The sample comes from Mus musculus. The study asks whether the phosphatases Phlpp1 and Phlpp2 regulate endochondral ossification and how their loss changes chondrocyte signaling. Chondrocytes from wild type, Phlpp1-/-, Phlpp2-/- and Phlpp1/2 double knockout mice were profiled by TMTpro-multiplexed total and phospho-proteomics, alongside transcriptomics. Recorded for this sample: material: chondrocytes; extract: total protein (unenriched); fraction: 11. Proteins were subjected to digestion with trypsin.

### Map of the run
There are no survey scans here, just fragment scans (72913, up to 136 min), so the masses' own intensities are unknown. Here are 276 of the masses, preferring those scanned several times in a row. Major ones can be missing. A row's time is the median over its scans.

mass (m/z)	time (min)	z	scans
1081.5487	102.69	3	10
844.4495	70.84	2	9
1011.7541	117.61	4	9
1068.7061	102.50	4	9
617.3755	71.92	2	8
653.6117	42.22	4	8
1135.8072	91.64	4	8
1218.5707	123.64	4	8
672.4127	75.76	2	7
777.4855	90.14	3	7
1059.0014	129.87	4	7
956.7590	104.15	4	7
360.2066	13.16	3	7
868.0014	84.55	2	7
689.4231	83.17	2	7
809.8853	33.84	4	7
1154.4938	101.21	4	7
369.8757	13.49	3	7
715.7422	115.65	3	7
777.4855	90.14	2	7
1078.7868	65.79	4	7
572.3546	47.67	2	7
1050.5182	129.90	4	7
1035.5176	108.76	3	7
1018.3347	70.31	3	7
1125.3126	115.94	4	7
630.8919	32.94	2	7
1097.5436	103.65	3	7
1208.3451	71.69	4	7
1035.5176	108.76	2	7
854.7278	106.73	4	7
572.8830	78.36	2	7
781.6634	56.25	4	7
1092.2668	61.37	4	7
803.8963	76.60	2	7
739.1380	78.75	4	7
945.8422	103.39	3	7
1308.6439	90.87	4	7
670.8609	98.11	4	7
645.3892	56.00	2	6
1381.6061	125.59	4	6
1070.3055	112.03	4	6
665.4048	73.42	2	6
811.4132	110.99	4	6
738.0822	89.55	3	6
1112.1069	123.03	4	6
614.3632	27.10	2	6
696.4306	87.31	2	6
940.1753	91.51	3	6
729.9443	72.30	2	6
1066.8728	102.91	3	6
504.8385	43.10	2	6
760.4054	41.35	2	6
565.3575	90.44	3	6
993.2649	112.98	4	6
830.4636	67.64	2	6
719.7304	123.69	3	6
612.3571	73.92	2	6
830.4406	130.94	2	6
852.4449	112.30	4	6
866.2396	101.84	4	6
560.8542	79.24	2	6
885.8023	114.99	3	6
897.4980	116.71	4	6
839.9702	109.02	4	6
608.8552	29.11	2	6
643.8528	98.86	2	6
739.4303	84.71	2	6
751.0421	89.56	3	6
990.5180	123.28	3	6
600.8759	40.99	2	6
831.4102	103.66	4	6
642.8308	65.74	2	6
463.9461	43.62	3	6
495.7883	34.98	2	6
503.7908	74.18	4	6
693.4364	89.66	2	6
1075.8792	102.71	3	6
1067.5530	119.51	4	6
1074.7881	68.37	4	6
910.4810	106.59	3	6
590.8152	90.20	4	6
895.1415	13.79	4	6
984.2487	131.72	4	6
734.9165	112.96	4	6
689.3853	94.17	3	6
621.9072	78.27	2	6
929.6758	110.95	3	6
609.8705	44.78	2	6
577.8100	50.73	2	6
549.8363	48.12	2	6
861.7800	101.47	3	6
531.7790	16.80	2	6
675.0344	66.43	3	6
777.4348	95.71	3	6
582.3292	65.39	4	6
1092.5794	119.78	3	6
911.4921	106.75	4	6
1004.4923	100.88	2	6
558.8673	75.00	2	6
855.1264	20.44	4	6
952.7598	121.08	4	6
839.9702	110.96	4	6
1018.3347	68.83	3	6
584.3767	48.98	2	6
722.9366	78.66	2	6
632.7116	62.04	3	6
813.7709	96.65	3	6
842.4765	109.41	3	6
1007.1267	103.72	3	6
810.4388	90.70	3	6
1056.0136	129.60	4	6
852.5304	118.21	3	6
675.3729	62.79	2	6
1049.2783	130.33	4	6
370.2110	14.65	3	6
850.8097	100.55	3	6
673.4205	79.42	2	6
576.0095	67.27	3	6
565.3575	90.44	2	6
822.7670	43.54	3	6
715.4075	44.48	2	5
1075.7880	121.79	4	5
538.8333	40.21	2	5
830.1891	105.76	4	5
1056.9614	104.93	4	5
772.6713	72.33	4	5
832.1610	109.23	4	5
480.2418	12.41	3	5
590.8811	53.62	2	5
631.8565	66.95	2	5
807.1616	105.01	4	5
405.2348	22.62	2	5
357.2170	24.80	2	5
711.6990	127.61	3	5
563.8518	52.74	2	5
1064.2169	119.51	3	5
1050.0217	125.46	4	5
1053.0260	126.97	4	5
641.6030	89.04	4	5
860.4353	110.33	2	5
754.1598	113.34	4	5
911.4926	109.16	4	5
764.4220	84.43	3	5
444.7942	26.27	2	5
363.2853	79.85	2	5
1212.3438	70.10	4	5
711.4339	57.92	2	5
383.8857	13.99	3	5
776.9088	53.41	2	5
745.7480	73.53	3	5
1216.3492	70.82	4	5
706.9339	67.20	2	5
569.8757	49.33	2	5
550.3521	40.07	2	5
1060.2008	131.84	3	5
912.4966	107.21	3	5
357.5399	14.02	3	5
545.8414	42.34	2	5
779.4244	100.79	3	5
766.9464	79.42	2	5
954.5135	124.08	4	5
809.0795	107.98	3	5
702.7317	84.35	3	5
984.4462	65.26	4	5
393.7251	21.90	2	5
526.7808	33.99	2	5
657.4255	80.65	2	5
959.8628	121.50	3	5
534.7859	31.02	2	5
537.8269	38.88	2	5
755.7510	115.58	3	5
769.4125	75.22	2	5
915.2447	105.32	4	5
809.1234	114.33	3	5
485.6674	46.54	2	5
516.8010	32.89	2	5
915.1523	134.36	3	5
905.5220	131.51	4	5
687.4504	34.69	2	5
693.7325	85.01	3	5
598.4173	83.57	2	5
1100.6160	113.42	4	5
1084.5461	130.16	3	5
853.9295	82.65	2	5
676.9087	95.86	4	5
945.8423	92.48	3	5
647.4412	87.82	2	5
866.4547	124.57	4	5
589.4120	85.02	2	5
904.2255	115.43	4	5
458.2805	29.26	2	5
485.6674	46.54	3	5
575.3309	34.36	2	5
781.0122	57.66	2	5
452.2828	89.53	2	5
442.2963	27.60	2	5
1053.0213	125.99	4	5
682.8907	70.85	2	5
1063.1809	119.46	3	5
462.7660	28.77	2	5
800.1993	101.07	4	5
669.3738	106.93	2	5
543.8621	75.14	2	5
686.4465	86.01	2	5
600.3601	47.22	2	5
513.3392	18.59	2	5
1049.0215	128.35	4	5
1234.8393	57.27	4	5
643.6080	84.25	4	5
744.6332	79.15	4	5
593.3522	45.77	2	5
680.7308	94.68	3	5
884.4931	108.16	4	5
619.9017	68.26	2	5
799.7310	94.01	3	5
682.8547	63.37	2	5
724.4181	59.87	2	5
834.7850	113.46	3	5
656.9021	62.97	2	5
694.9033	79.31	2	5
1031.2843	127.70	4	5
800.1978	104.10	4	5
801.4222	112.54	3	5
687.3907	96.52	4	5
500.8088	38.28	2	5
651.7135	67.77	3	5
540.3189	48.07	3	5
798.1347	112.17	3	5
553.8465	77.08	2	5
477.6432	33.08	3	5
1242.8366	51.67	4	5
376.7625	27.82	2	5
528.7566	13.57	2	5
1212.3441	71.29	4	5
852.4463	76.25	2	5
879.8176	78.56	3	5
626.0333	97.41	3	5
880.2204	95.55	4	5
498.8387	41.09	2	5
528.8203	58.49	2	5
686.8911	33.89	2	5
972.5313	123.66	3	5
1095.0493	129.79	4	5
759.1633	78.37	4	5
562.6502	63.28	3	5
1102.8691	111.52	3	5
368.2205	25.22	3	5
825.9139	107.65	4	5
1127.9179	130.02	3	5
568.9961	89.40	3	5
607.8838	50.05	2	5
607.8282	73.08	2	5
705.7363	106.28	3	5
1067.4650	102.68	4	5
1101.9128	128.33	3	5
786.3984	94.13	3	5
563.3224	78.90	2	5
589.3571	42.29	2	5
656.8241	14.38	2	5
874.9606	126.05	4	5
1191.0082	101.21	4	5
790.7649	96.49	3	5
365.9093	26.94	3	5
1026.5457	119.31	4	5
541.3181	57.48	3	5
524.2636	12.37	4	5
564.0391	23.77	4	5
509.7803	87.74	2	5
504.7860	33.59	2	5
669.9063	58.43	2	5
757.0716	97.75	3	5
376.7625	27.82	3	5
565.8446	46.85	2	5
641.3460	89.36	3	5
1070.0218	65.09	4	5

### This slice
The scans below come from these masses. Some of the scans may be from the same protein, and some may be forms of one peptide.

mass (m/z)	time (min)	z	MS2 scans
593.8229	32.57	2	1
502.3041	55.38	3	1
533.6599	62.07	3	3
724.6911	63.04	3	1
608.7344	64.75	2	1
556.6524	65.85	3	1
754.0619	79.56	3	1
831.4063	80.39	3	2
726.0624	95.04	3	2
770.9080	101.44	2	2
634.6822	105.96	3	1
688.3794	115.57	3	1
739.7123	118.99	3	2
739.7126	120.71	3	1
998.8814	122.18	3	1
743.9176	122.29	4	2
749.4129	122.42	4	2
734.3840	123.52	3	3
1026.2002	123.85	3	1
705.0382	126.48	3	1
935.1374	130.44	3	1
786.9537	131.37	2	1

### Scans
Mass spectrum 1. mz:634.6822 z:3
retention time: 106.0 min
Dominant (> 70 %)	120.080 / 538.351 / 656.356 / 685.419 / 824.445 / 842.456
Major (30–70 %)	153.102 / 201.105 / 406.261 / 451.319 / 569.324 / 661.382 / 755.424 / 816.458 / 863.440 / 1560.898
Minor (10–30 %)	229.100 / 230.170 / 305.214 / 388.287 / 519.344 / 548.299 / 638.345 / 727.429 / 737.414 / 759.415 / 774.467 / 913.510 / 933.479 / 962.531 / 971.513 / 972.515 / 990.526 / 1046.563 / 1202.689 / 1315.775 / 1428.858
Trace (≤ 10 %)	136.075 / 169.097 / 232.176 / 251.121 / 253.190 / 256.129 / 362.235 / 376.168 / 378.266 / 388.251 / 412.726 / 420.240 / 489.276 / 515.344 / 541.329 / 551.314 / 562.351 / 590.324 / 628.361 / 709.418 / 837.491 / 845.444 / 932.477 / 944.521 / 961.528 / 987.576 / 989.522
Fragment assignments:
m/z 451.319: y1
m/z 538.351: y2
m/z 685.419: y3
m/z 816.458: y4
m/z 913.510: y5
m/z 406.261: b1
m/z 569.324: b2
m/z 656.356: b3
m/z 755.424: b4
m/z 842.456: b5
m/z 989.522: b6
m/z 551.314: b2-H2O
m/z 638.345: b3-H2O
m/z 737.414: b4-H2O
m/z 824.445: b5-H2O
m/z 971.513: b6-H2O
m/z 378.266: a1
m/z 541.329: a2
m/z 628.361: a3
m/z 727.429: a4
m/z 961.528: a6
m/z 201.105: internal-PM-CO
m/z 229.100: internal-PM
m/z 376.168: internal-FPM
m/z 120.080: imm. F
m/z 136.075: imm. Y
m/z 305.214: intact tag
Top candidate: [TMTpro]-TYSVSFPMFSK[TMTpro]
Chance of being right: 99%
From: Glutathione peroxidase 7 (Gpx7, Q99LJ6)

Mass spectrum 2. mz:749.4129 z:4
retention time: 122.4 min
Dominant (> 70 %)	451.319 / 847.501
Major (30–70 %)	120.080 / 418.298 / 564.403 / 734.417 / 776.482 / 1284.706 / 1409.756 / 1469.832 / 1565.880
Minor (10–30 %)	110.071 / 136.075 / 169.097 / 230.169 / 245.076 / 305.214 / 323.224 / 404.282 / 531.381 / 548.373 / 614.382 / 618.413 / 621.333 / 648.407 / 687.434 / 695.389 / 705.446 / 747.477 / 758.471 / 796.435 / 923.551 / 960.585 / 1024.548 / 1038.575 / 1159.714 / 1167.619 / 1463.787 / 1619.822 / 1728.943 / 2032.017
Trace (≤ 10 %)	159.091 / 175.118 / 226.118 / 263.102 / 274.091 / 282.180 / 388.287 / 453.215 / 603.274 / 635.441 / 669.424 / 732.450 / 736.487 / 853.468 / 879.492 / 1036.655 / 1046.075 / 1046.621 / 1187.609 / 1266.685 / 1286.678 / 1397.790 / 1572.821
Fragment assignments:
m/z 451.319: y1
m/z 564.403: y2
m/z 635.441: y3
m/z 736.487: y4
m/z 1284.706: y9
m/z 1397.790: y10
m/z 1565.880: y12
m/z 1728.943: y13
m/z 418.298: b1
m/z 531.381: b2
m/z 618.413: b3
m/z 705.446: b4
m/z 776.482: b5
m/z 923.551: b6
m/z 1038.575: b7
m/z 1167.619: b8
m/z 1266.685: b9
m/z 2032.017: b16
m/z 687.434: b4-H2O
m/z 758.471: b5-H2O
m/z 169.097: internal-PA
m/z 245.076: internal-DE
m/z 263.102: internal-FD
m/z 282.180: internal-PAL
m/z 603.274: internal-PALPSD[Cation:Na]
m/z 120.080: imm. F
m/z 136.075: imm. Y
m/z 305.214: intact tag
Top candidate: [TMTpro]-LLSSAFDEVYPALPSDVQTAIK[TMTpro] with a sodium ion in place of a proton (+21.982 Da); the site is not settled
Chance of being right: 90%
From: Importin-5 (Ipo5, Q8BKC5)

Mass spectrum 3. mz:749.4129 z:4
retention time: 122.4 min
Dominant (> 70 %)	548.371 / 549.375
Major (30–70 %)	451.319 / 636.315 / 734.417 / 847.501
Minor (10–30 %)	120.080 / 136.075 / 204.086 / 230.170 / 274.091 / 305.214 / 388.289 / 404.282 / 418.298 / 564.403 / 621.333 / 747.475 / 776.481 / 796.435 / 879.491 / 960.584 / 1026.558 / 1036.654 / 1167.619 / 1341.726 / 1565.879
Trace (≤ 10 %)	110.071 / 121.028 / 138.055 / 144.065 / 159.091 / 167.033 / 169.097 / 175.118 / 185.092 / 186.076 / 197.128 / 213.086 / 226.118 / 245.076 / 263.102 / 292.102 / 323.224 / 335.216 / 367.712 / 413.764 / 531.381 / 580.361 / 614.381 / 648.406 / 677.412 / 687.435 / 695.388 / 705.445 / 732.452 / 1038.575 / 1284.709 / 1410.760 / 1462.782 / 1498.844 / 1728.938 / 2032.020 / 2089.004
Same precursor as scan 2 and at about the same time. The peaks in common include scan 2's b7, b8, b16, y1, y2, y9, y12 and y13.
Fragment assignments:
m/z 451.319: y1
m/z 564.403: y2
m/z 1284.709: y9
m/z 1565.879: y12
m/z 1728.938: y13
m/z 418.298: b1
m/z 531.381: b2
m/z 705.445: b4
m/z 776.481: b5
m/z 1038.575: b7
m/z 1167.619: b8
m/z 2032.020: b16
m/z 687.435: b4-H2O
m/z 120.080: imm. F
m/z 136.075: imm. Y
m/z 305.214: intact tag
Top candidate: [TMTpro]-LLSSAFDEVYPALPSDVQTAIK[TMTpro] + a sodium ion in place of a proton (+21.982 Da) (site open)
Chance of being right: 90%
From: Importin-5 (Ipo5, Q8BKC5)

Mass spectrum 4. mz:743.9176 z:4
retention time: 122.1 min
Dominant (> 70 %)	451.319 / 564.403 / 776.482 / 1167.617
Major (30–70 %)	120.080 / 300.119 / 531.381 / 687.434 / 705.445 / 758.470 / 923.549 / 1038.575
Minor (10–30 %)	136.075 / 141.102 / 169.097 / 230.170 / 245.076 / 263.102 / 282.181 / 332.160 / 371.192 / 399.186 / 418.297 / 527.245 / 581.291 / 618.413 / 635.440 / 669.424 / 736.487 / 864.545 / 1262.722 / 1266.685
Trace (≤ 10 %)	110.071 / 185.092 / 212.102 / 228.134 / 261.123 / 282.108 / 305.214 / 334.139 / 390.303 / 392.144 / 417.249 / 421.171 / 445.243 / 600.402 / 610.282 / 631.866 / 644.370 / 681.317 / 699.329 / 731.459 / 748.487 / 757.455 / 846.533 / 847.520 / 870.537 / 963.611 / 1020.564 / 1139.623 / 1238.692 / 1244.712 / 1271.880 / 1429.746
Relative to scan 2, the neutral mass is about 21.98 Da lighter. The peaks in common include that scan's b6, b7, b8, b9, y1, y2, y3 and y4. Moved by the same mass: that scan's y9 to 1262.722.
Fragment assignments:
m/z 451.319: y1
m/z 564.403: y2
m/z 635.440: y3
m/z 736.487: y4
m/z 864.545: y5
m/z 963.611: y6
m/z 1262.722: y9
m/z 631.866: y9++
m/z 418.297: b1
m/z 531.381: b2
m/z 618.413: b3
m/z 705.445: b4
m/z 776.482: b5
m/z 923.549: b6
m/z 1038.575: b7
m/z 1167.617: b8
m/z 1266.685: b9
m/z 1429.746: b10
m/z 846.533: y5-H2O
m/z 847.520: y5-NH3
m/z 1244.712: y9-H2O
m/z 600.402: b3-H2O
m/z 687.434: b4-H2O
m/z 758.470: b5-H2O
m/z 1020.564: b7-H2O
m/z 390.303: a1
m/z 748.487: a5
m/z 1139.623: a8
m/z 1238.692: a9
m/z 141.102: internal-PA-CO
m/z 169.097: internal-PA
m/z 185.092: internal-PS
m/z 228.134: internal-VQ
m/z 245.076: internal-DE
m/z 261.123: internal-YP
m/z 263.102: internal-FD
m/z 282.108: internal-PSD-H2O
m/z 282.181: internal-PAL
m/z 300.119: internal-PSD
m/z 332.160: internal-YPA
m/z 334.139: internal-AFD
m/z 392.144: internal-FDE
m/z 399.186: internal-PSDV
m/z 421.171: internal-SAFD
m/z 445.243: internal-YPAL
m/z 527.245: internal-PSDVQ
m/z 581.291: internal-PALPSD
m/z 120.080: imm. F
m/z 136.075: imm. Y
m/z 305.214: intact tag
Top candidate: [TMTpro]-LLSSAFDEVYPALPSDVQTAIK[TMTpro]
Chance of being right: 99%
From: Importin-5 (Ipo5, Q8BKC5)

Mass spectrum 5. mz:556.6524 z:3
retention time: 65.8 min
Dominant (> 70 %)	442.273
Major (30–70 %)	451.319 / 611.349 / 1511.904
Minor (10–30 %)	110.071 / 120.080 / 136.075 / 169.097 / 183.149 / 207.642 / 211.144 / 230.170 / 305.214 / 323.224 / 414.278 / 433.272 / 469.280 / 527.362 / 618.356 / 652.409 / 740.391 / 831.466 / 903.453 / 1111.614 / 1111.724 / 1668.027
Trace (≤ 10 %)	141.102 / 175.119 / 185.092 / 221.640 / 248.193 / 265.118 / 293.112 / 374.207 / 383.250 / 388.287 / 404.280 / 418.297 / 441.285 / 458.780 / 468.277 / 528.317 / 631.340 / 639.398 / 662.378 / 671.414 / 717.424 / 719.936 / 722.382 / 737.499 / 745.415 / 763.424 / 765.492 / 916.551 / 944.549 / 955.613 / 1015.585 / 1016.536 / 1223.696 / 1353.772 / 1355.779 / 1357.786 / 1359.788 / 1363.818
Fragment assignments:
m/z 451.319: y1
m/z 611.349: y2
m/z 740.391: y3
m/z 903.453: y4
m/z 1016.536: y5
m/z 442.273: b1
m/z 221.640: b1++
m/z 652.409: b3
m/z 765.492: b4
m/z 383.250: b4++
m/z 722.382: y3-H2O
m/z 414.278: a1
m/z 527.362: a2
m/z 737.499: a4
m/z 183.149: internal-IP-CO
m/z 211.144: internal-IP
m/z 265.118: internal-YE-CO
m/z 293.112: internal-YE
m/z 374.207: internal-PLY
m/z 110.071: imm. H
m/z 136.075: imm. Y
m/z 305.214: intact tag
Top candidate: [TMTpro]-HIPLYEC[Carbamidomethyl]K[TMTpro]
Chance of being right: 99%
From: Paternally-expressed gene 3 protein (Peg3, Q3URU2)

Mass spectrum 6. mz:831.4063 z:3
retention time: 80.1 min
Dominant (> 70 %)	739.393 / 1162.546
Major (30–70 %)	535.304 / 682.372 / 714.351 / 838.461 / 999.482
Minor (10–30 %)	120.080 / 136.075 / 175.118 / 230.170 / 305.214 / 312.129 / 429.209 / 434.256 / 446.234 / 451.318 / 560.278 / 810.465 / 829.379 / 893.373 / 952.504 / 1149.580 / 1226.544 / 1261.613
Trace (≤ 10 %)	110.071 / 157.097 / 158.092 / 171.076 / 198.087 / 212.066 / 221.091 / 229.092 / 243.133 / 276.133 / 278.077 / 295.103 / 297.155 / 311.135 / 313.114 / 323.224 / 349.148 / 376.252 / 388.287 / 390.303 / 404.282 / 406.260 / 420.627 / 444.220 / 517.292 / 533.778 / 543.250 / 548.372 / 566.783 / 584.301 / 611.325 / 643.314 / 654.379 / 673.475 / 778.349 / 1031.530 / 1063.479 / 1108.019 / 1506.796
Fragment assignments:
m/z 175.118: y1
m/z 446.234: y4
m/z 560.278: y5
m/z 778.349: y7
m/z 893.373: y8
m/z 1063.479: y10
m/z 1226.544: y11
m/z 434.256: b1
m/z 535.304: b2
m/z 682.372: b3
m/z 739.393: b4
m/z 838.461: b5
m/z 952.504: b6
m/z 158.092: y1-NH3
m/z 429.209: y4-NH3
m/z 543.250: y5-NH3
m/z 643.314: y6-CH4SO
m/z 714.351: y7-CH4SO
m/z 829.379: y8-CH4SO
m/z 999.482: y10-CH4SO
m/z 1162.546: y11-CH4SO
m/z 1261.613: y12-CH4SO
m/z 517.292: b2-H2O
m/z 1149.580: b8-H2O
m/z 406.260: a1
m/z 654.379: a3
m/z 810.465: a5
m/z 157.097: internal-GV
m/z 221.091: internal-YG
m/z 229.092: internal-NN
m/z 120.080: imm. F
m/z 136.075: imm. Y
m/z 305.214: intact tag
Top candidate: [TMTpro]-ETFGVNNTVYGIDAM[Oxidation]NPSSR
Chance of being right: 99%
From: Eukaryotic translation initiation factor 3 subunit J-A (Eif3j1, Q3UGC7) (or a close relative)

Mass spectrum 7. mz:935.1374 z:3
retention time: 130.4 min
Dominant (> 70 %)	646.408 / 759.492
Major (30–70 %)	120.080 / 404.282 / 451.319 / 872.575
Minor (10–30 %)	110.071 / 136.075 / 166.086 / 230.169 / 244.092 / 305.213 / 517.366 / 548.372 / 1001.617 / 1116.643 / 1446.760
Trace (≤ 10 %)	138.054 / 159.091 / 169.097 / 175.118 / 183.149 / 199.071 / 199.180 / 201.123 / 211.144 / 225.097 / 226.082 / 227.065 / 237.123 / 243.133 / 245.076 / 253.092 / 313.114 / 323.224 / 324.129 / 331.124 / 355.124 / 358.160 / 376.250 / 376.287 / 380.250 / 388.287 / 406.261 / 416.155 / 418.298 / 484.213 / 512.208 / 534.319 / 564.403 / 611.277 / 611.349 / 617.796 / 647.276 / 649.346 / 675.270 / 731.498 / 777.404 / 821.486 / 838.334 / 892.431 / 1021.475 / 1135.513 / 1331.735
Fragment assignments:
m/z 166.086: y1
m/z 237.123: y2
m/z 404.282: b1
m/z 517.366: b2
m/z 646.408: b3
m/z 759.492: b4
m/z 872.575: b5
m/z 1001.617: b6
m/z 1116.643: b7
m/z 1331.735: b9
m/z 1446.760: b10
m/z 1135.513: y20-NH3++
m/z 376.287: a1
m/z 731.498: a4
m/z 225.097: internal-DH-CO
m/z 227.065: internal-ED-H2O
m/z 243.133: internal-LE
m/z 244.092: internal-DQ
m/z 245.076: internal-ED
m/z 253.092: internal-DH
m/z 313.114: internal-DQS-H2O
m/z 324.129: internal-ADH
m/z 331.124: internal-DQS
m/z 358.160: internal-LED
m/z 416.155: internal-DHY
m/z 110.071: imm. H
m/z 120.080: imm. F
m/z 136.075: imm. Y
m/z 305.213: intact tag
Top candidate: [TMTpro]-VLELLEDQSDIVSTADHYYAAF
Chance of being right: 99%
From: CST complex subunit STN1 (Stn1, Q8K2X3)

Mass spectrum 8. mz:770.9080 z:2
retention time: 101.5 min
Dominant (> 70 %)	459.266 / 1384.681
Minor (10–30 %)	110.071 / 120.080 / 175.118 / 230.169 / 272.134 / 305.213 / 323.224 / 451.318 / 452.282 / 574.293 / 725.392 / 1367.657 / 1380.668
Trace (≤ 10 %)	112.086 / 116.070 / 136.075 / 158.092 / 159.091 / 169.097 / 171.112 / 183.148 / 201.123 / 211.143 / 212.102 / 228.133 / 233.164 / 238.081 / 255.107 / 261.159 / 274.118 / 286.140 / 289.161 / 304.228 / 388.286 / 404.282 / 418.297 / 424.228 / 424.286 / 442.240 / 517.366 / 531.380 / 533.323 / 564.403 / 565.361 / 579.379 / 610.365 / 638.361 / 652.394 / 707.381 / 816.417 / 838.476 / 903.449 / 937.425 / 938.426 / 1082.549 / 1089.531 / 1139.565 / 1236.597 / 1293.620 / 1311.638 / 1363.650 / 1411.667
Fragment assignments:
m/z 175.118: y1
m/z 289.161: y2
m/z 459.266: y4
m/z 574.293: y5
m/z 816.417: y7
m/z 903.449: y8
m/z 1089.531: y9
m/z 452.282: b1
m/z 638.361: b2
m/z 725.392: b3
m/z 838.476: b4
m/z 1082.549: b6
m/z 1139.565: b7
m/z 158.092: y1-NH3
m/z 272.134: y2-NH3
m/z 442.240: y4-NH3
m/z 707.381: b3-H2O
m/z 424.286: a1
m/z 610.365: a2
m/z 171.112: internal-GL
m/z 201.123: internal-SL
m/z 228.133: internal-LN
m/z 274.118: internal-WS
m/z 286.140: internal-DGL
m/z 112.086: imm. R-NH3
m/z 120.080: imm. F
m/z 159.091: imm. W
m/z 305.213: intact tag
Top candidate: [TMTpro]-FWSLEDGLNR
Chance of being right: 99%
From: Tudor-interacting repair regulator protein (Nudt16l1, Q8VHN8)

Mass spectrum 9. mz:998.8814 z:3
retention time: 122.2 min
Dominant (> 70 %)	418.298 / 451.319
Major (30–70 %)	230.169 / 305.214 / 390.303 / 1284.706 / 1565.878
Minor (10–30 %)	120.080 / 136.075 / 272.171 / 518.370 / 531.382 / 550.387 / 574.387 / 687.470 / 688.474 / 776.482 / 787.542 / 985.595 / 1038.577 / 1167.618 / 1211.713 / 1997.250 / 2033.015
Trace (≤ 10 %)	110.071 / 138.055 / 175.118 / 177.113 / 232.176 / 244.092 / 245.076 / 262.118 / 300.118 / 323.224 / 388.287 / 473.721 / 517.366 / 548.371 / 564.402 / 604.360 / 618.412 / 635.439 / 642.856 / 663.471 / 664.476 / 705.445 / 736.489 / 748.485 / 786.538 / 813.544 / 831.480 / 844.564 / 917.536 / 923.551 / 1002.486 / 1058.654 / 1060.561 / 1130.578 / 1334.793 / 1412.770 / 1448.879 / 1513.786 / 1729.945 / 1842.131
The same neutral mass as scan 2, in a different charge state and at about the same time. Recurring here: scan 2's b7, b8, y1, y2, y3, y4, y9 and y12.
Fragment assignments:
m/z 451.319: y1
m/z 564.402: y2
m/z 635.439: y3
m/z 736.489: y4
m/z 1284.706: y9
m/z 642.856: y9++
m/z 1565.878: y12
m/z 418.298: b1
m/z 531.382: b2
m/z 618.412: b3
m/z 705.445: b4
m/z 776.482: b5
m/z 923.551: b6
m/z 1038.577: b7
m/z 1167.618: b8
m/z 390.303: a1
m/z 748.485: a5
m/z 245.076: internal-DE
m/z 120.080: imm. F
m/z 136.075: imm. Y
m/z 305.214: intact tag
Top candidate: [TMTpro]-LLSSAFDEVYPALPSDVQTAIK[TMTpro] plus a sodium ion in place of a proton (+21.982 Da), site not determined
Chance of being right: 90%
From: Importin-5 (Ipo5, Q8BKC5)

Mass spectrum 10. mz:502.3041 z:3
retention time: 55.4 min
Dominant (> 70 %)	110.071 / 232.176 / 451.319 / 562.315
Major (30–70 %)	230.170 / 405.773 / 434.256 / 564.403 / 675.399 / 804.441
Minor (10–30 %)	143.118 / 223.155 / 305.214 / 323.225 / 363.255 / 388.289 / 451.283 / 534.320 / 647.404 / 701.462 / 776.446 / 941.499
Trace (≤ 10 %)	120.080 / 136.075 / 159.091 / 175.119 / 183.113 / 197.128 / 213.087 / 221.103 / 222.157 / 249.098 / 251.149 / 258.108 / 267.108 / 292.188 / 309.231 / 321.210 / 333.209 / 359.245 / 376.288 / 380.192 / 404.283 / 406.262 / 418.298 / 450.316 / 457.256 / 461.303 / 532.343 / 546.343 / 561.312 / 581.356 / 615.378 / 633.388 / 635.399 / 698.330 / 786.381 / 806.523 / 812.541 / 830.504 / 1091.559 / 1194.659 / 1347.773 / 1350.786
Fragment assignments:
m/z 451.319: y1
m/z 564.403: y2
m/z 701.462: y3
m/z 830.504: y4
m/z 434.256: b1
m/z 562.315: b2
m/z 675.399: b3
m/z 804.441: b4
m/z 941.499: b5
m/z 406.262: a1
m/z 534.320: a2
m/z 647.404: a3
m/z 776.446: a4
m/z 223.155: internal-HI-CO
m/z 249.098: internal-EH-H2O
m/z 251.149: internal-HI
m/z 267.108: internal-EH
m/z 380.192: internal-LEH
m/z 110.071: imm. H
m/z 305.214: intact tag
Top candidate: [TMTpro]-EQLEHIK[TMTpro]
Chance of being right: 98%
From: Tyrosine-protein kinase CSK (Csk, P41241)

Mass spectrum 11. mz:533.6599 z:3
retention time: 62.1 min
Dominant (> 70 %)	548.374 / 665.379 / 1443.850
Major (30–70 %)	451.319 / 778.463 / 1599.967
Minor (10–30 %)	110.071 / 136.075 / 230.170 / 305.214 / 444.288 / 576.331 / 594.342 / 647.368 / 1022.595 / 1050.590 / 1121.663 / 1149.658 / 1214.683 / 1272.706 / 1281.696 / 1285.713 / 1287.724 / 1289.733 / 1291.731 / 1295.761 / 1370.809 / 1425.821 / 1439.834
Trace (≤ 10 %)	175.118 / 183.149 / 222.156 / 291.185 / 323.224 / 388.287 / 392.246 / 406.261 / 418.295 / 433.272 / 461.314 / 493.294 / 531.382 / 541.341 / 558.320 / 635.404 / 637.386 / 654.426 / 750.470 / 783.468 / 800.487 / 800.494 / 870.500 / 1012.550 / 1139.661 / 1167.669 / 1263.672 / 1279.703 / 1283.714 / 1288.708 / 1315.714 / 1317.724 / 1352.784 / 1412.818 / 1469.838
Fragment assignments: nothing assigned
Top candidate: no peptide assigned

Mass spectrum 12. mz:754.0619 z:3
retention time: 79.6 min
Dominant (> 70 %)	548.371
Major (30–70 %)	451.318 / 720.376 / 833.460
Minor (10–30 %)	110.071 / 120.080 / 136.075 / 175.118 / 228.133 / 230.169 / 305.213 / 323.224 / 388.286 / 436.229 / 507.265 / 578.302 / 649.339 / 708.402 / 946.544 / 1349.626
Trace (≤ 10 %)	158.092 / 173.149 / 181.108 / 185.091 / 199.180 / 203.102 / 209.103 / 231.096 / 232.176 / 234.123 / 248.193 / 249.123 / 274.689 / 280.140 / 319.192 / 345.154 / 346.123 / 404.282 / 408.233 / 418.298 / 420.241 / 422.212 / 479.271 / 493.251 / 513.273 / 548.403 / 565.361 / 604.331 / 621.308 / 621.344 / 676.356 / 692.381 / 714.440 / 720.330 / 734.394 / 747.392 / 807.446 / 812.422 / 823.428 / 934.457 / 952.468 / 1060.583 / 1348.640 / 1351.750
Fragment assignments:
m/z 451.318: y1
m/z 548.371: y2
m/z 274.689: y2++
m/z 708.402: y3
m/z 823.428: y4
m/z 952.468: y5
m/z 228.133: b2
m/z 436.229: b4
m/z 507.265: b5
m/z 578.302: b6
m/z 649.339: b7
m/z 720.376: b8
m/z 833.460: b9
m/z 946.544: b10
m/z 1060.583: b11
m/z 604.331: b12++
m/z 934.457: y5-H2O
m/z 408.233: a4
m/z 479.271: a5
m/z 621.344: a7
m/z 692.381: a8
m/z 181.108: internal-AH-CO
m/z 203.102: internal-TE-CO
m/z 209.103: internal-AH
m/z 231.096: internal-TE
m/z 249.123: internal-FT
m/z 280.140: internal-AHA
m/z 346.123: internal-TED
m/z 110.071: imm. H
m/z 120.080: imm. F
m/z 305.213: intact tag
Top candidate: VQAHAAAALINFTEDC[Carbamidomethyl]PK[TMTpro]
Chance of being right: 99%
From: Importin-5 (Ipo5, Q8BKC5)

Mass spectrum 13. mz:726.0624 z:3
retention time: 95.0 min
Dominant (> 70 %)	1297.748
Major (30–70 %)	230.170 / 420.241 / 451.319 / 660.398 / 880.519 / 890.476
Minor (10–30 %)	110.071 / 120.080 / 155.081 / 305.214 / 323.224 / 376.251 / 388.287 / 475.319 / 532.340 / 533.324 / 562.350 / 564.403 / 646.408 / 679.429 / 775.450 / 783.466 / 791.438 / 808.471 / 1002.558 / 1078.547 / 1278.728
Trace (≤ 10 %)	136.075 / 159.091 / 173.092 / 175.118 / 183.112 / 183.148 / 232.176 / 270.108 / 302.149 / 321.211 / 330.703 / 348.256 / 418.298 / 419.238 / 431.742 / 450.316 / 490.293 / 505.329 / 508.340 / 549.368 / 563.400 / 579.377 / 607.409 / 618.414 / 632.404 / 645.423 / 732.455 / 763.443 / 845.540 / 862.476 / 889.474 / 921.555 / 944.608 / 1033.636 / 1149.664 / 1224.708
Fragment assignments:
m/z 451.319: y1
m/z 579.377: y2
m/z 783.466: y4
m/z 880.519: y5
m/z 376.251: b1
m/z 475.319: b2
m/z 532.340: b3
m/z 660.398: b4
m/z 791.438: b5
m/z 862.476: b6
m/z 1078.547: b8
m/z 562.350: y2-NH3
m/z 348.256: a1
m/z 632.404: a4
m/z 763.443: a5
m/z 302.149: internal-PGF
m/z 120.080: imm. F
m/z 305.214: intact tag
Top candidate: [TMTpro]-AVGQMATDFAPGFQK[TMTpro]
Chance of being right: 99%
From: Importin-5 (Ipo5, Q8BKC5)

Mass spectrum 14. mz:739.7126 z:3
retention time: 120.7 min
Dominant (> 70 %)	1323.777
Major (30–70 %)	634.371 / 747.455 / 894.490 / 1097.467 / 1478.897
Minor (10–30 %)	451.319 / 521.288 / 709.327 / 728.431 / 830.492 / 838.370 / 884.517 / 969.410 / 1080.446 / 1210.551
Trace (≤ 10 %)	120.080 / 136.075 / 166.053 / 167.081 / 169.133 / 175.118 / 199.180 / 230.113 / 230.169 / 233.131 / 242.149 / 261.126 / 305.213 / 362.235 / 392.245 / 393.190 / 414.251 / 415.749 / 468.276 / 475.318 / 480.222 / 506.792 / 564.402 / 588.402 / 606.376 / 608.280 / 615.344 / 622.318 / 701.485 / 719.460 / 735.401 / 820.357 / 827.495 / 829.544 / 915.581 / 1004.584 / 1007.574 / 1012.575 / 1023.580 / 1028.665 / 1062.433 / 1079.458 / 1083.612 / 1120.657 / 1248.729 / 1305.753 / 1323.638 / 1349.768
Fragment assignments:
m/z 175.118: y1
m/z 393.190: y3
m/z 480.222: y4
m/z 608.280: y5
m/z 709.327: y6
m/z 838.370: y7
m/z 969.410: y8
m/z 1097.467: y9
m/z 1210.551: y10
m/z 1323.638: y11
m/z 392.245: b1
m/z 521.288: b2
m/z 634.371: b3
m/z 747.455: b4
m/z 894.490: b5
m/z 1007.574: b6
m/z 1120.657: b7
m/z 820.357: y7-H2O
m/z 1079.458: y9-H2O
m/z 1080.446: y9-NH3
m/z 830.492: b5-CH4SO
m/z 606.376: a3
m/z 719.460: a4
m/z 230.113: internal-TQ
m/z 233.131: internal-LM[Oxidation]-CO
m/z 242.149: internal-IQ
m/z 261.126: internal-LM[Oxidation]
m/z 305.213: intact tag
Top candidate: [TMTpro]-SELLM[Oxidation]IIQMETQSSMR
Chance of being right: 99%
From: Importin-5 (Ipo5, Q8BKC5)
Probable co-eluting peptide: [TMTpro]-YFLVGAGAIGC[Carbamidomethyl]ELLK[TMTpro] [z=3] - y1 451.319, y2 564.402, b2 615.344, b3 728.431, b4 827.495, b5 884.517, b7 1012.575, y6 1023.580, b8 1083.612

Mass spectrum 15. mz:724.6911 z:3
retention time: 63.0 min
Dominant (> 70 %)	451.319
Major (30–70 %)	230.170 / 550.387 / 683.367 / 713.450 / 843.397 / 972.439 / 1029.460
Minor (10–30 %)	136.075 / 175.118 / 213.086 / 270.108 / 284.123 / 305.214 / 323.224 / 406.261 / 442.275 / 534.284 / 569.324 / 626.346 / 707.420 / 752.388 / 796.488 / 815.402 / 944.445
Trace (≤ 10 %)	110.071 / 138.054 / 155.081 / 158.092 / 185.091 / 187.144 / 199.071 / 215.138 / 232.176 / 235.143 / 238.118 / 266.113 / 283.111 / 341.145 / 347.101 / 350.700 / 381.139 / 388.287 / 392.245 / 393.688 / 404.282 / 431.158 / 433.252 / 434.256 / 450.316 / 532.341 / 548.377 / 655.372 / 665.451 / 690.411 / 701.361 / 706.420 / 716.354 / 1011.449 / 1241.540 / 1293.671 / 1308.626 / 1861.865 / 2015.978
Fragment assignments:
m/z 451.319: y1
m/z 550.387: y2
m/z 713.450: y3
m/z 406.261: b1
m/z 569.324: b2
m/z 626.346: b3
m/z 683.367: b4
m/z 843.397: b5
m/z 972.439: b6
m/z 1029.460: b7
m/z 1241.540: b9
m/z 796.488: y4-CH4SO
m/z 1011.449: b7-H2O
m/z 655.372: a4
m/z 815.402: a5
m/z 944.445: a6
m/z 155.081: internal-GP
m/z 185.091: internal-PD-CO
m/z 213.086: internal-PD
m/z 266.113: internal-EGP-H2O
m/z 270.108: internal-GPD
m/z 284.123: internal-EGP
m/z 341.145: internal-GPDA
m/z 347.101: internal-GC[Carbamidomethyl]E
m/z 431.158: internal-PDAM[Oxidation]
m/z 136.075: imm. Y
m/z 305.214: intact tag
Top candidate: [TMTpro]-TYGGC[Carbamidomethyl]EGPDAM[Oxidation]YVK[TMTpro]
Chance of being right: 99%
From: Elongin-C (Eloc, P83940)

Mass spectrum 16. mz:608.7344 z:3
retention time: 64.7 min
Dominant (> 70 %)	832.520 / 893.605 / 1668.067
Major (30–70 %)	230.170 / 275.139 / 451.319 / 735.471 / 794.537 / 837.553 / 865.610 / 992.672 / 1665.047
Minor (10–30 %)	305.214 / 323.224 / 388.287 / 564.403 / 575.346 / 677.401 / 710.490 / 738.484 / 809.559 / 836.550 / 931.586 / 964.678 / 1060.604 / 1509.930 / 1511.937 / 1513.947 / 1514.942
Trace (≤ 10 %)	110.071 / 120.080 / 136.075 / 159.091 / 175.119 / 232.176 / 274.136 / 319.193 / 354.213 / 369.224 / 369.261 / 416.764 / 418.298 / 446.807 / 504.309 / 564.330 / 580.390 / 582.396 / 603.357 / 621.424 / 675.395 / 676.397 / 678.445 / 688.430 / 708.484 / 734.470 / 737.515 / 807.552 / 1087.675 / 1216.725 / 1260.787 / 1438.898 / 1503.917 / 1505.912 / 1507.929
Fragment assignments:
m/z 451.319: y1
m/z 564.403: y2
m/z 621.424: y3
m/z 678.445: y4
m/z 735.471: y5
m/z 832.520: y6
m/z 416.764: y6++
m/z 931.586: y7
m/z 1087.675: y9
m/z 737.515: b1
m/z 369.261: b1++
m/z 794.537: b2
m/z 893.605: b3
m/z 992.672: b4
m/z 1260.787: b8
m/z 865.610: a3
m/z 964.678: a4
m/z 305.214: intact tag
Top candidate: [TMTpro]-K[TMTpro]GVVPGGGLK[TMTpro]
Chance of being right: 99%
From: Eukaryotic translation initiation factor 3 subunit J-A (Eif3j1, Q3UGC7) (or a close relative)

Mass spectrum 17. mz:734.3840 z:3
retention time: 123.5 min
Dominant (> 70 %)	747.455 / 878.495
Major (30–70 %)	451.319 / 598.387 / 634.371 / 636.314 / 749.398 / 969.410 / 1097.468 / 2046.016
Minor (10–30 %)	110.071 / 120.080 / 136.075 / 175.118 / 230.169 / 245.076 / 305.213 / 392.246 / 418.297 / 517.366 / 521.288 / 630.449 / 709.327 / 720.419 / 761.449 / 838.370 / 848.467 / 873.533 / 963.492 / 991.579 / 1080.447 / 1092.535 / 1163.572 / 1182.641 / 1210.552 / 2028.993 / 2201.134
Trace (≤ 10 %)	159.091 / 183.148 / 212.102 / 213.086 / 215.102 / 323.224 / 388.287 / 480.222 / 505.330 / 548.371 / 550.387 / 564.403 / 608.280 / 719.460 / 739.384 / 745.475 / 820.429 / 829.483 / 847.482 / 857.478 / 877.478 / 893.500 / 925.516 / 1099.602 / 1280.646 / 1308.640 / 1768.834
Relative to scan 14, the neutral mass is about 15.99 Da lighter. The peaks in common include that scan's y1, y4, y5, y6, y7, y8, y9 and y10. Shifted by that mass: that scan's b5 to 878.495, b6 to 991.579.
Fragment assignments:
m/z 175.118: y1
m/z 480.222: y4
m/z 608.280: y5
m/z 709.327: y6
m/z 838.370: y7
m/z 969.410: y8
m/z 1097.468: y9
m/z 1210.552: y10
m/z 392.246: b1
m/z 521.288: b2
m/z 634.371: b3
m/z 747.455: b4
m/z 878.495: b5
m/z 991.579: b6
m/z 1080.447: y9-NH3
m/z 719.460: a4
m/z 2201.134: prec
m/z 305.213: intact tag
Top candidate: [TMTpro]-SELLMIIQMETQSSMR
Chance of being right: 99%
From: Importin-5 (Ipo5, Q8BKC5)
Probable co-eluting peptide: [TMTpro]-DTDIVDEAIYYFK[TMTpro] [z=3] - y1 451.319, y2 598.387, b3 636.314, b4 749.398, y3 761.449, b5 848.467, b6 963.492, b7 1092.535, b8 1163.572

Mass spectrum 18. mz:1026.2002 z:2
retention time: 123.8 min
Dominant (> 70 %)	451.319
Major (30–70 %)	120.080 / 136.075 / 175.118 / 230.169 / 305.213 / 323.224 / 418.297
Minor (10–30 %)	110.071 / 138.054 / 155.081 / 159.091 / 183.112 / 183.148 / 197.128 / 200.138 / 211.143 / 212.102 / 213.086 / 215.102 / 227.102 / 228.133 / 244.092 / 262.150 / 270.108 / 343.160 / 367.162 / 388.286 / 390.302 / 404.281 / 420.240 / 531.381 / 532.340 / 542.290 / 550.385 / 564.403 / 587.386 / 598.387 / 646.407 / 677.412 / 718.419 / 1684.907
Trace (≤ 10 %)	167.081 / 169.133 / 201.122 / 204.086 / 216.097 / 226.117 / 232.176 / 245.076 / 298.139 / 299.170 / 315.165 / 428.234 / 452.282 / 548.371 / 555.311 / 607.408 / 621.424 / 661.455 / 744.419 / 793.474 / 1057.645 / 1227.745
Fragment assignments: nothing assigned
Top candidate: no confident match

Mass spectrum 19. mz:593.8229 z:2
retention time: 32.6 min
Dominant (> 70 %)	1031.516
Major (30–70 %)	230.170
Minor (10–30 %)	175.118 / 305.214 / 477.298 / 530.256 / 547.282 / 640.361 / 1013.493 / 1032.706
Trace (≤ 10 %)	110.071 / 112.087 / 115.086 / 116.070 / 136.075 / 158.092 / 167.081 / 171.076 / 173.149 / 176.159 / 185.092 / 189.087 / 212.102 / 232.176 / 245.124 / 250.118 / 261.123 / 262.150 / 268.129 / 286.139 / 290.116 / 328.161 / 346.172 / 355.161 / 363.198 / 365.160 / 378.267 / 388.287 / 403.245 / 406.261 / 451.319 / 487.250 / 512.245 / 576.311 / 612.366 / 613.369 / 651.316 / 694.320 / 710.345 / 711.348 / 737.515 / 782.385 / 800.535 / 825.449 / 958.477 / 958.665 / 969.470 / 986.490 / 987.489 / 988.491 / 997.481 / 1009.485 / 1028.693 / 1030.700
Fragment assignments:
m/z 175.118: y1
m/z 262.150: y2
m/z 363.198: y3
m/z 547.282: y5
m/z 710.345: y6
m/z 406.261: b1
m/z 477.298: b2
m/z 640.361: b3
m/z 158.092: y1-NH3
m/z 245.124: y2-NH3
m/z 346.172: y3-NH3
m/z 530.256: y5-NH3
m/z 378.267: a1
m/z 612.366: a3
m/z 268.129: internal-PST-H2O
m/z 286.139: internal-PST
m/z 112.087: imm. R-NH3
m/z 136.075: imm. Y
m/z 305.214: intact tag
Top candidate: [TMTpro]-TAYPSTSR
Chance of being right: 99%
From: Paternally-expressed gene 3 protein (Peg3, Q3URU2)

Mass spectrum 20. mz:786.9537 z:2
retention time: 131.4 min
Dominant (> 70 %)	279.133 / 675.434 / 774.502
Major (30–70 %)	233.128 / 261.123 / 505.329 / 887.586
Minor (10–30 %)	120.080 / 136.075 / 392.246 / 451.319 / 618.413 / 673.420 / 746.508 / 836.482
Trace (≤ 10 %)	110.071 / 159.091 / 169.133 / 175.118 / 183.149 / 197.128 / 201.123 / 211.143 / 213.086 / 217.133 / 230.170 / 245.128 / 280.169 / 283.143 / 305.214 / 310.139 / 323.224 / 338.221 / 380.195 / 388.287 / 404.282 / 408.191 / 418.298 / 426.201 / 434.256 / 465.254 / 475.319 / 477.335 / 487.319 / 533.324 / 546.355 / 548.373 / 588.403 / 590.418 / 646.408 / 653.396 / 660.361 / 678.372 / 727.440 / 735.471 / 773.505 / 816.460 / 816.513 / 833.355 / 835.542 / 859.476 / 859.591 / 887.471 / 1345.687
Fragment assignments:
m/z 279.133: y2
m/z 426.201: y3
m/z 392.246: b1
m/z 505.329: b2
m/z 618.413: b3
m/z 675.434: b4
m/z 774.502: b5
m/z 887.586: b6
m/z 261.123: y2-H2O
m/z 408.191: y3-H2O
m/z 487.319: b2-H2O
m/z 477.335: a2
m/z 590.418: a3
m/z 746.508: a5
m/z 859.591: a6
m/z 183.149: internal-IP-CO
m/z 211.143: internal-IP
m/z 217.133: internal-FP-CO
m/z 245.128: internal-FP
m/z 120.080: imm. F
m/z 136.075: imm. Y
m/z 305.214: intact tag
Top candidate: [TMTpro]-SIIGVIPYFPY
Chance of being right: 99%
From: Phosphoribosyl pyrophosphate synthase-associated protein 2 (Prpsap2, Q8R574)

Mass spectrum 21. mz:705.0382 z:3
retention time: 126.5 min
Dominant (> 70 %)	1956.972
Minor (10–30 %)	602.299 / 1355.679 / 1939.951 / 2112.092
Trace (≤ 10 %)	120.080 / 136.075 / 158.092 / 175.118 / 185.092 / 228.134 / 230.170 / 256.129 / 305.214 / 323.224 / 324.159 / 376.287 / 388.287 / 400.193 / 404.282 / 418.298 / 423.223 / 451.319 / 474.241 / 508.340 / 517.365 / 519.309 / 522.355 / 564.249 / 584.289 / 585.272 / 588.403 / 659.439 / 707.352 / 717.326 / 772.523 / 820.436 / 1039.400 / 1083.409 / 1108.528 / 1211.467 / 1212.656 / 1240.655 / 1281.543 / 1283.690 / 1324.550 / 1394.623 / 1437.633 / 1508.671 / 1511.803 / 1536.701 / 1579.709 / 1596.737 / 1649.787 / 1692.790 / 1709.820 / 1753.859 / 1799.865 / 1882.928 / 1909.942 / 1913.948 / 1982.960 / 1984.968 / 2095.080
Fragment assignments:
m/z 175.118: y1
m/z 474.241: y4
m/z 602.299: y5
m/z 717.326: y6
m/z 1596.737: y14
m/z 1709.820: y15
m/z 404.282: b1
m/z 517.365: b2
m/z 588.403: b3
m/z 659.439: b4
m/z 772.523: b5
m/z 1511.803: b11
m/z 158.092: y1-NH3
m/z 400.193: y3-NH3
m/z 585.272: y5-NH3
m/z 1083.409: y9-NH3
m/z 1211.467: y10-NH3
m/z 1324.550: y11-NH3
m/z 1437.633: y12-NH3
m/z 1508.671: y13-NH3
m/z 1579.709: y14-NH3
m/z 1692.790: y15-NH3
m/z 376.287: a1
m/z 305.214: intact tag
Top candidate: [TMTpro]-VIAALLQTMEDQGNQR with a sodium ion in place of a proton (+21.982 Da); the site is not settled
Chance of being right: 90%
From: Importin-5 (Ipo5, Q8BKC5)

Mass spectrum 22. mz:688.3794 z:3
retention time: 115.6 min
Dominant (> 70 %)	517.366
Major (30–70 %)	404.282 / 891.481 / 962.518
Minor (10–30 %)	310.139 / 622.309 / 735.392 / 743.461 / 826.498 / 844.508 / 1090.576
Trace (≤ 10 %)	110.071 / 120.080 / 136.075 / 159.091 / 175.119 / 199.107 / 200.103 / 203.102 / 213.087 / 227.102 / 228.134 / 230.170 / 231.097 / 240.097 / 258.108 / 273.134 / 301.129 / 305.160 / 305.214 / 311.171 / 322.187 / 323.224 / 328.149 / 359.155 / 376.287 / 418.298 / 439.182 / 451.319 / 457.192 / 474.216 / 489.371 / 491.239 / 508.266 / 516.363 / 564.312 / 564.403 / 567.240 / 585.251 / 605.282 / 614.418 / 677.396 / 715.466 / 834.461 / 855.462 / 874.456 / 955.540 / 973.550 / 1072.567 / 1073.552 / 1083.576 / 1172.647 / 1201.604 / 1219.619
Fragment assignments:
m/z 175.119: y1
m/z 322.187: y2
m/z 508.266: y3
m/z 622.309: y4
m/z 735.392: y5
m/z 834.461: y6
m/z 891.481: y7
m/z 962.518: y8
m/z 1090.576: y9
m/z 1219.619: y10
m/z 404.282: b1
m/z 517.366: b2
m/z 614.418: b3
m/z 743.461: b4
m/z 844.508: b5
m/z 973.550: b6
m/z 1172.647: b8
m/z 305.160: y2-NH3
m/z 491.239: y3-NH3
m/z 605.282: y4-NH3
m/z 874.456: y7-NH3
m/z 1073.552: y9-NH3
m/z 1201.604: y10-H2O
m/z 826.498: b5-H2O
m/z 955.540: b6-H2O
m/z 376.287: a1
m/z 489.371: a2
m/z 715.466: a4
m/z 199.107: internal-PE-CO
m/z 200.103: internal-QA
m/z 203.102: internal-ET-CO
m/z 213.087: internal-ET-H2O
m/z 227.102: internal-PE
m/z 228.134: internal-LN
m/z 231.097: internal-ET
m/z 240.097: internal-EQ-H2O
m/z 258.108: internal-EQ
m/z 273.134: internal-NW-CO
m/z 301.129: internal-NW
m/z 310.139: internal-PET-H2O
m/z 328.149: internal-PET
m/z 359.155: internal-TEQ
m/z 457.192: internal-PETE
m/z 585.251: internal-PETEQ
m/z 120.080: imm. F
m/z 159.091: imm. W
m/z 305.214: intact tag
Top candidate: [TMTpro]-VIPETEQAGVLNWFR
Chance of being right: 99%
From: Molybdate-anion transporter (Mfsd5, Q921Y4)

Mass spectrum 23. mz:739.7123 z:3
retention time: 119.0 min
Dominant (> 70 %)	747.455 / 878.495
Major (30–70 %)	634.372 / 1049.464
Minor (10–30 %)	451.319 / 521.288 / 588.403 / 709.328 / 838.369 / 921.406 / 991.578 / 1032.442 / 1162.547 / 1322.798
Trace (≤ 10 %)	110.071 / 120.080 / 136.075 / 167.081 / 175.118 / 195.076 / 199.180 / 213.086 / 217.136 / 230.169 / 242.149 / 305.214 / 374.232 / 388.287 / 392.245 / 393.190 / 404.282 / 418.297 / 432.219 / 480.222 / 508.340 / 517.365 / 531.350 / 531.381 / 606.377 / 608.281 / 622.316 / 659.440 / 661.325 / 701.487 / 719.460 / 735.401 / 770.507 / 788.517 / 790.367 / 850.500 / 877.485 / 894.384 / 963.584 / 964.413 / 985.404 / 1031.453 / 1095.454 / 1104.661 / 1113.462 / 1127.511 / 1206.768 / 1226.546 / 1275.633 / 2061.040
Same precursor as scan 14, but 2 min earlier. A modification may sit on another residue here, which would move the fragments between the two sites. Recurring here: that scan's b3, b4, y1, y3, y4, y5, y6 and y7.
Fragment assignments:
m/z 175.118: y1
m/z 393.190: y3
m/z 480.222: y4
m/z 608.281: y5
m/z 709.328: y6
m/z 838.369: y7
m/z 985.404: y8
m/z 1113.462: y9
m/z 1226.546: y10
m/z 392.245: b1
m/z 521.288: b2
m/z 634.372: b3
m/z 747.455: b4
m/z 878.495: b5
m/z 991.578: b6
m/z 1104.661: b7
m/z 921.406: y8-CH4SO
m/z 1049.464: y9-CH4SO
m/z 1095.454: y9-H2O
m/z 1162.547: y10-CH4SO
m/z 1275.633: y11-CH4SO
m/z 606.377: a3
m/z 719.460: a4
m/z 850.500: a5
m/z 963.584: a6
m/z 242.149: internal-IQ
m/z 305.214: intact tag
Top candidate: [TMTpro]-SELLMIIQM[Oxidation]ETQSSMR
Chance of being right: 99%
From: Importin-5 (Ipo5, Q8BKC5)

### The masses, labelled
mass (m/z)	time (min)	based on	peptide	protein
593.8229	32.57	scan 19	[TMTpro]-TAYPSTSR	Peg3
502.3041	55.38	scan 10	[TMTpro]-EQLEHIK[TMTpro]	Csk
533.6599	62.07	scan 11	unknown	-
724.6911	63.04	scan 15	[TMTpro]-TYGGC[Carbamidomethyl]EGPDAM[Oxidation]YVK[TMTpro]	Eloc
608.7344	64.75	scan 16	[TMTpro]-K[TMTpro]GVVPGGGLK[TMTpro]	Eif3j1 (or a close relative)
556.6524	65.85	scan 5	[TMTpro]-HIPLYEC[Carbamidomethyl]K[TMTpro]	Peg3
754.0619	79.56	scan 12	VQAHAAAALINFTEDC[Carbamidomethyl]PK[TMTpro]	Ipo5
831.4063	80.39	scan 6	[TMTpro]-ETFGVNNTVYGIDAM[Oxidation]NPSSR	Eif3j1 (or a close relative)
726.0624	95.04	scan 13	[TMTpro]-AVGQMATDFAPGFQK[TMTpro]	Ipo5
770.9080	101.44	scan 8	[TMTpro]-FWSLEDGLNR	Nudt16l1
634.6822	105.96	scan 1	[TMTpro]-TYSVSFPMFSK[TMTpro]	Gpx7
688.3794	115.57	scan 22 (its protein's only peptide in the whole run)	[TMTpro]-VIPETEQAGVLNWFR	Mfsd5 (rests on one peptide)
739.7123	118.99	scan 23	[TMTpro]-SELLMIIQM[Oxidation]ETQSSMR	Ipo5
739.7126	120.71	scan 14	[TMTpro]-SELLM[Oxidation]IIQMETQSSMR	Ipo5
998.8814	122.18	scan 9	[TMTpro]-LLSSAFDEVYPALPSDVQTAIK[TMTpro], carrying a sodium ion in place of a proton (+21.982 Da) at an undetermined site	Ipo5
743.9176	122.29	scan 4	[TMTpro]-LLSSAFDEVYPALPSDVQTAIK[TMTpro]	Ipo5
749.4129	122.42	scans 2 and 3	[TMTpro]-LLSSAFDEVYPALPSDVQTAIK[TMTpro], carrying a sodium ion in place of a proton (+21.982 Da) at an undetermined site	Ipo5
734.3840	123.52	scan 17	[TMTpro]-SELLMIIQMETQSSMR	Ipo5
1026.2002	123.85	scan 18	unknown	-
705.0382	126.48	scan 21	[TMTpro]-VIAALLQTMEDQGNQR with a sodium ion in place of a proton (+21.982 Da); the site is not settled	Ipo5
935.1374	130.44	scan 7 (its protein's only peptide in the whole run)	[TMTpro]-VLELLEDQSDIVSTADHYYAAF	Stn1 (rests on one peptide)
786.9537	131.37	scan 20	[TMTpro]-SIIGVIPYFPY	Prpsap2

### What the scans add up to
- Scans 2, 3, 4, 9, 12, 13, 14, 17, 21 and 23: 5 peptides of Importin-5 (Ipo5, Q8BKC5). These scans cover residues 69-106, 422-436 and 442-475 of its 1097 residues.
- Scans 5 and 19: 2 peptides of Paternally-expressed gene 3 protein (Peg3, Q3URU2). These scans cover residues 156-163 and 1313-1320 of its 1571 residues.
- Scans 6 and 16: 2 peptides of Eukaryotic translation initiation factor 3 subunit J-A (Eif3j1, Q3UGC7). These scans cover residues 137-156 and 227-236 of its 261 residues. Each could also come from a close relative.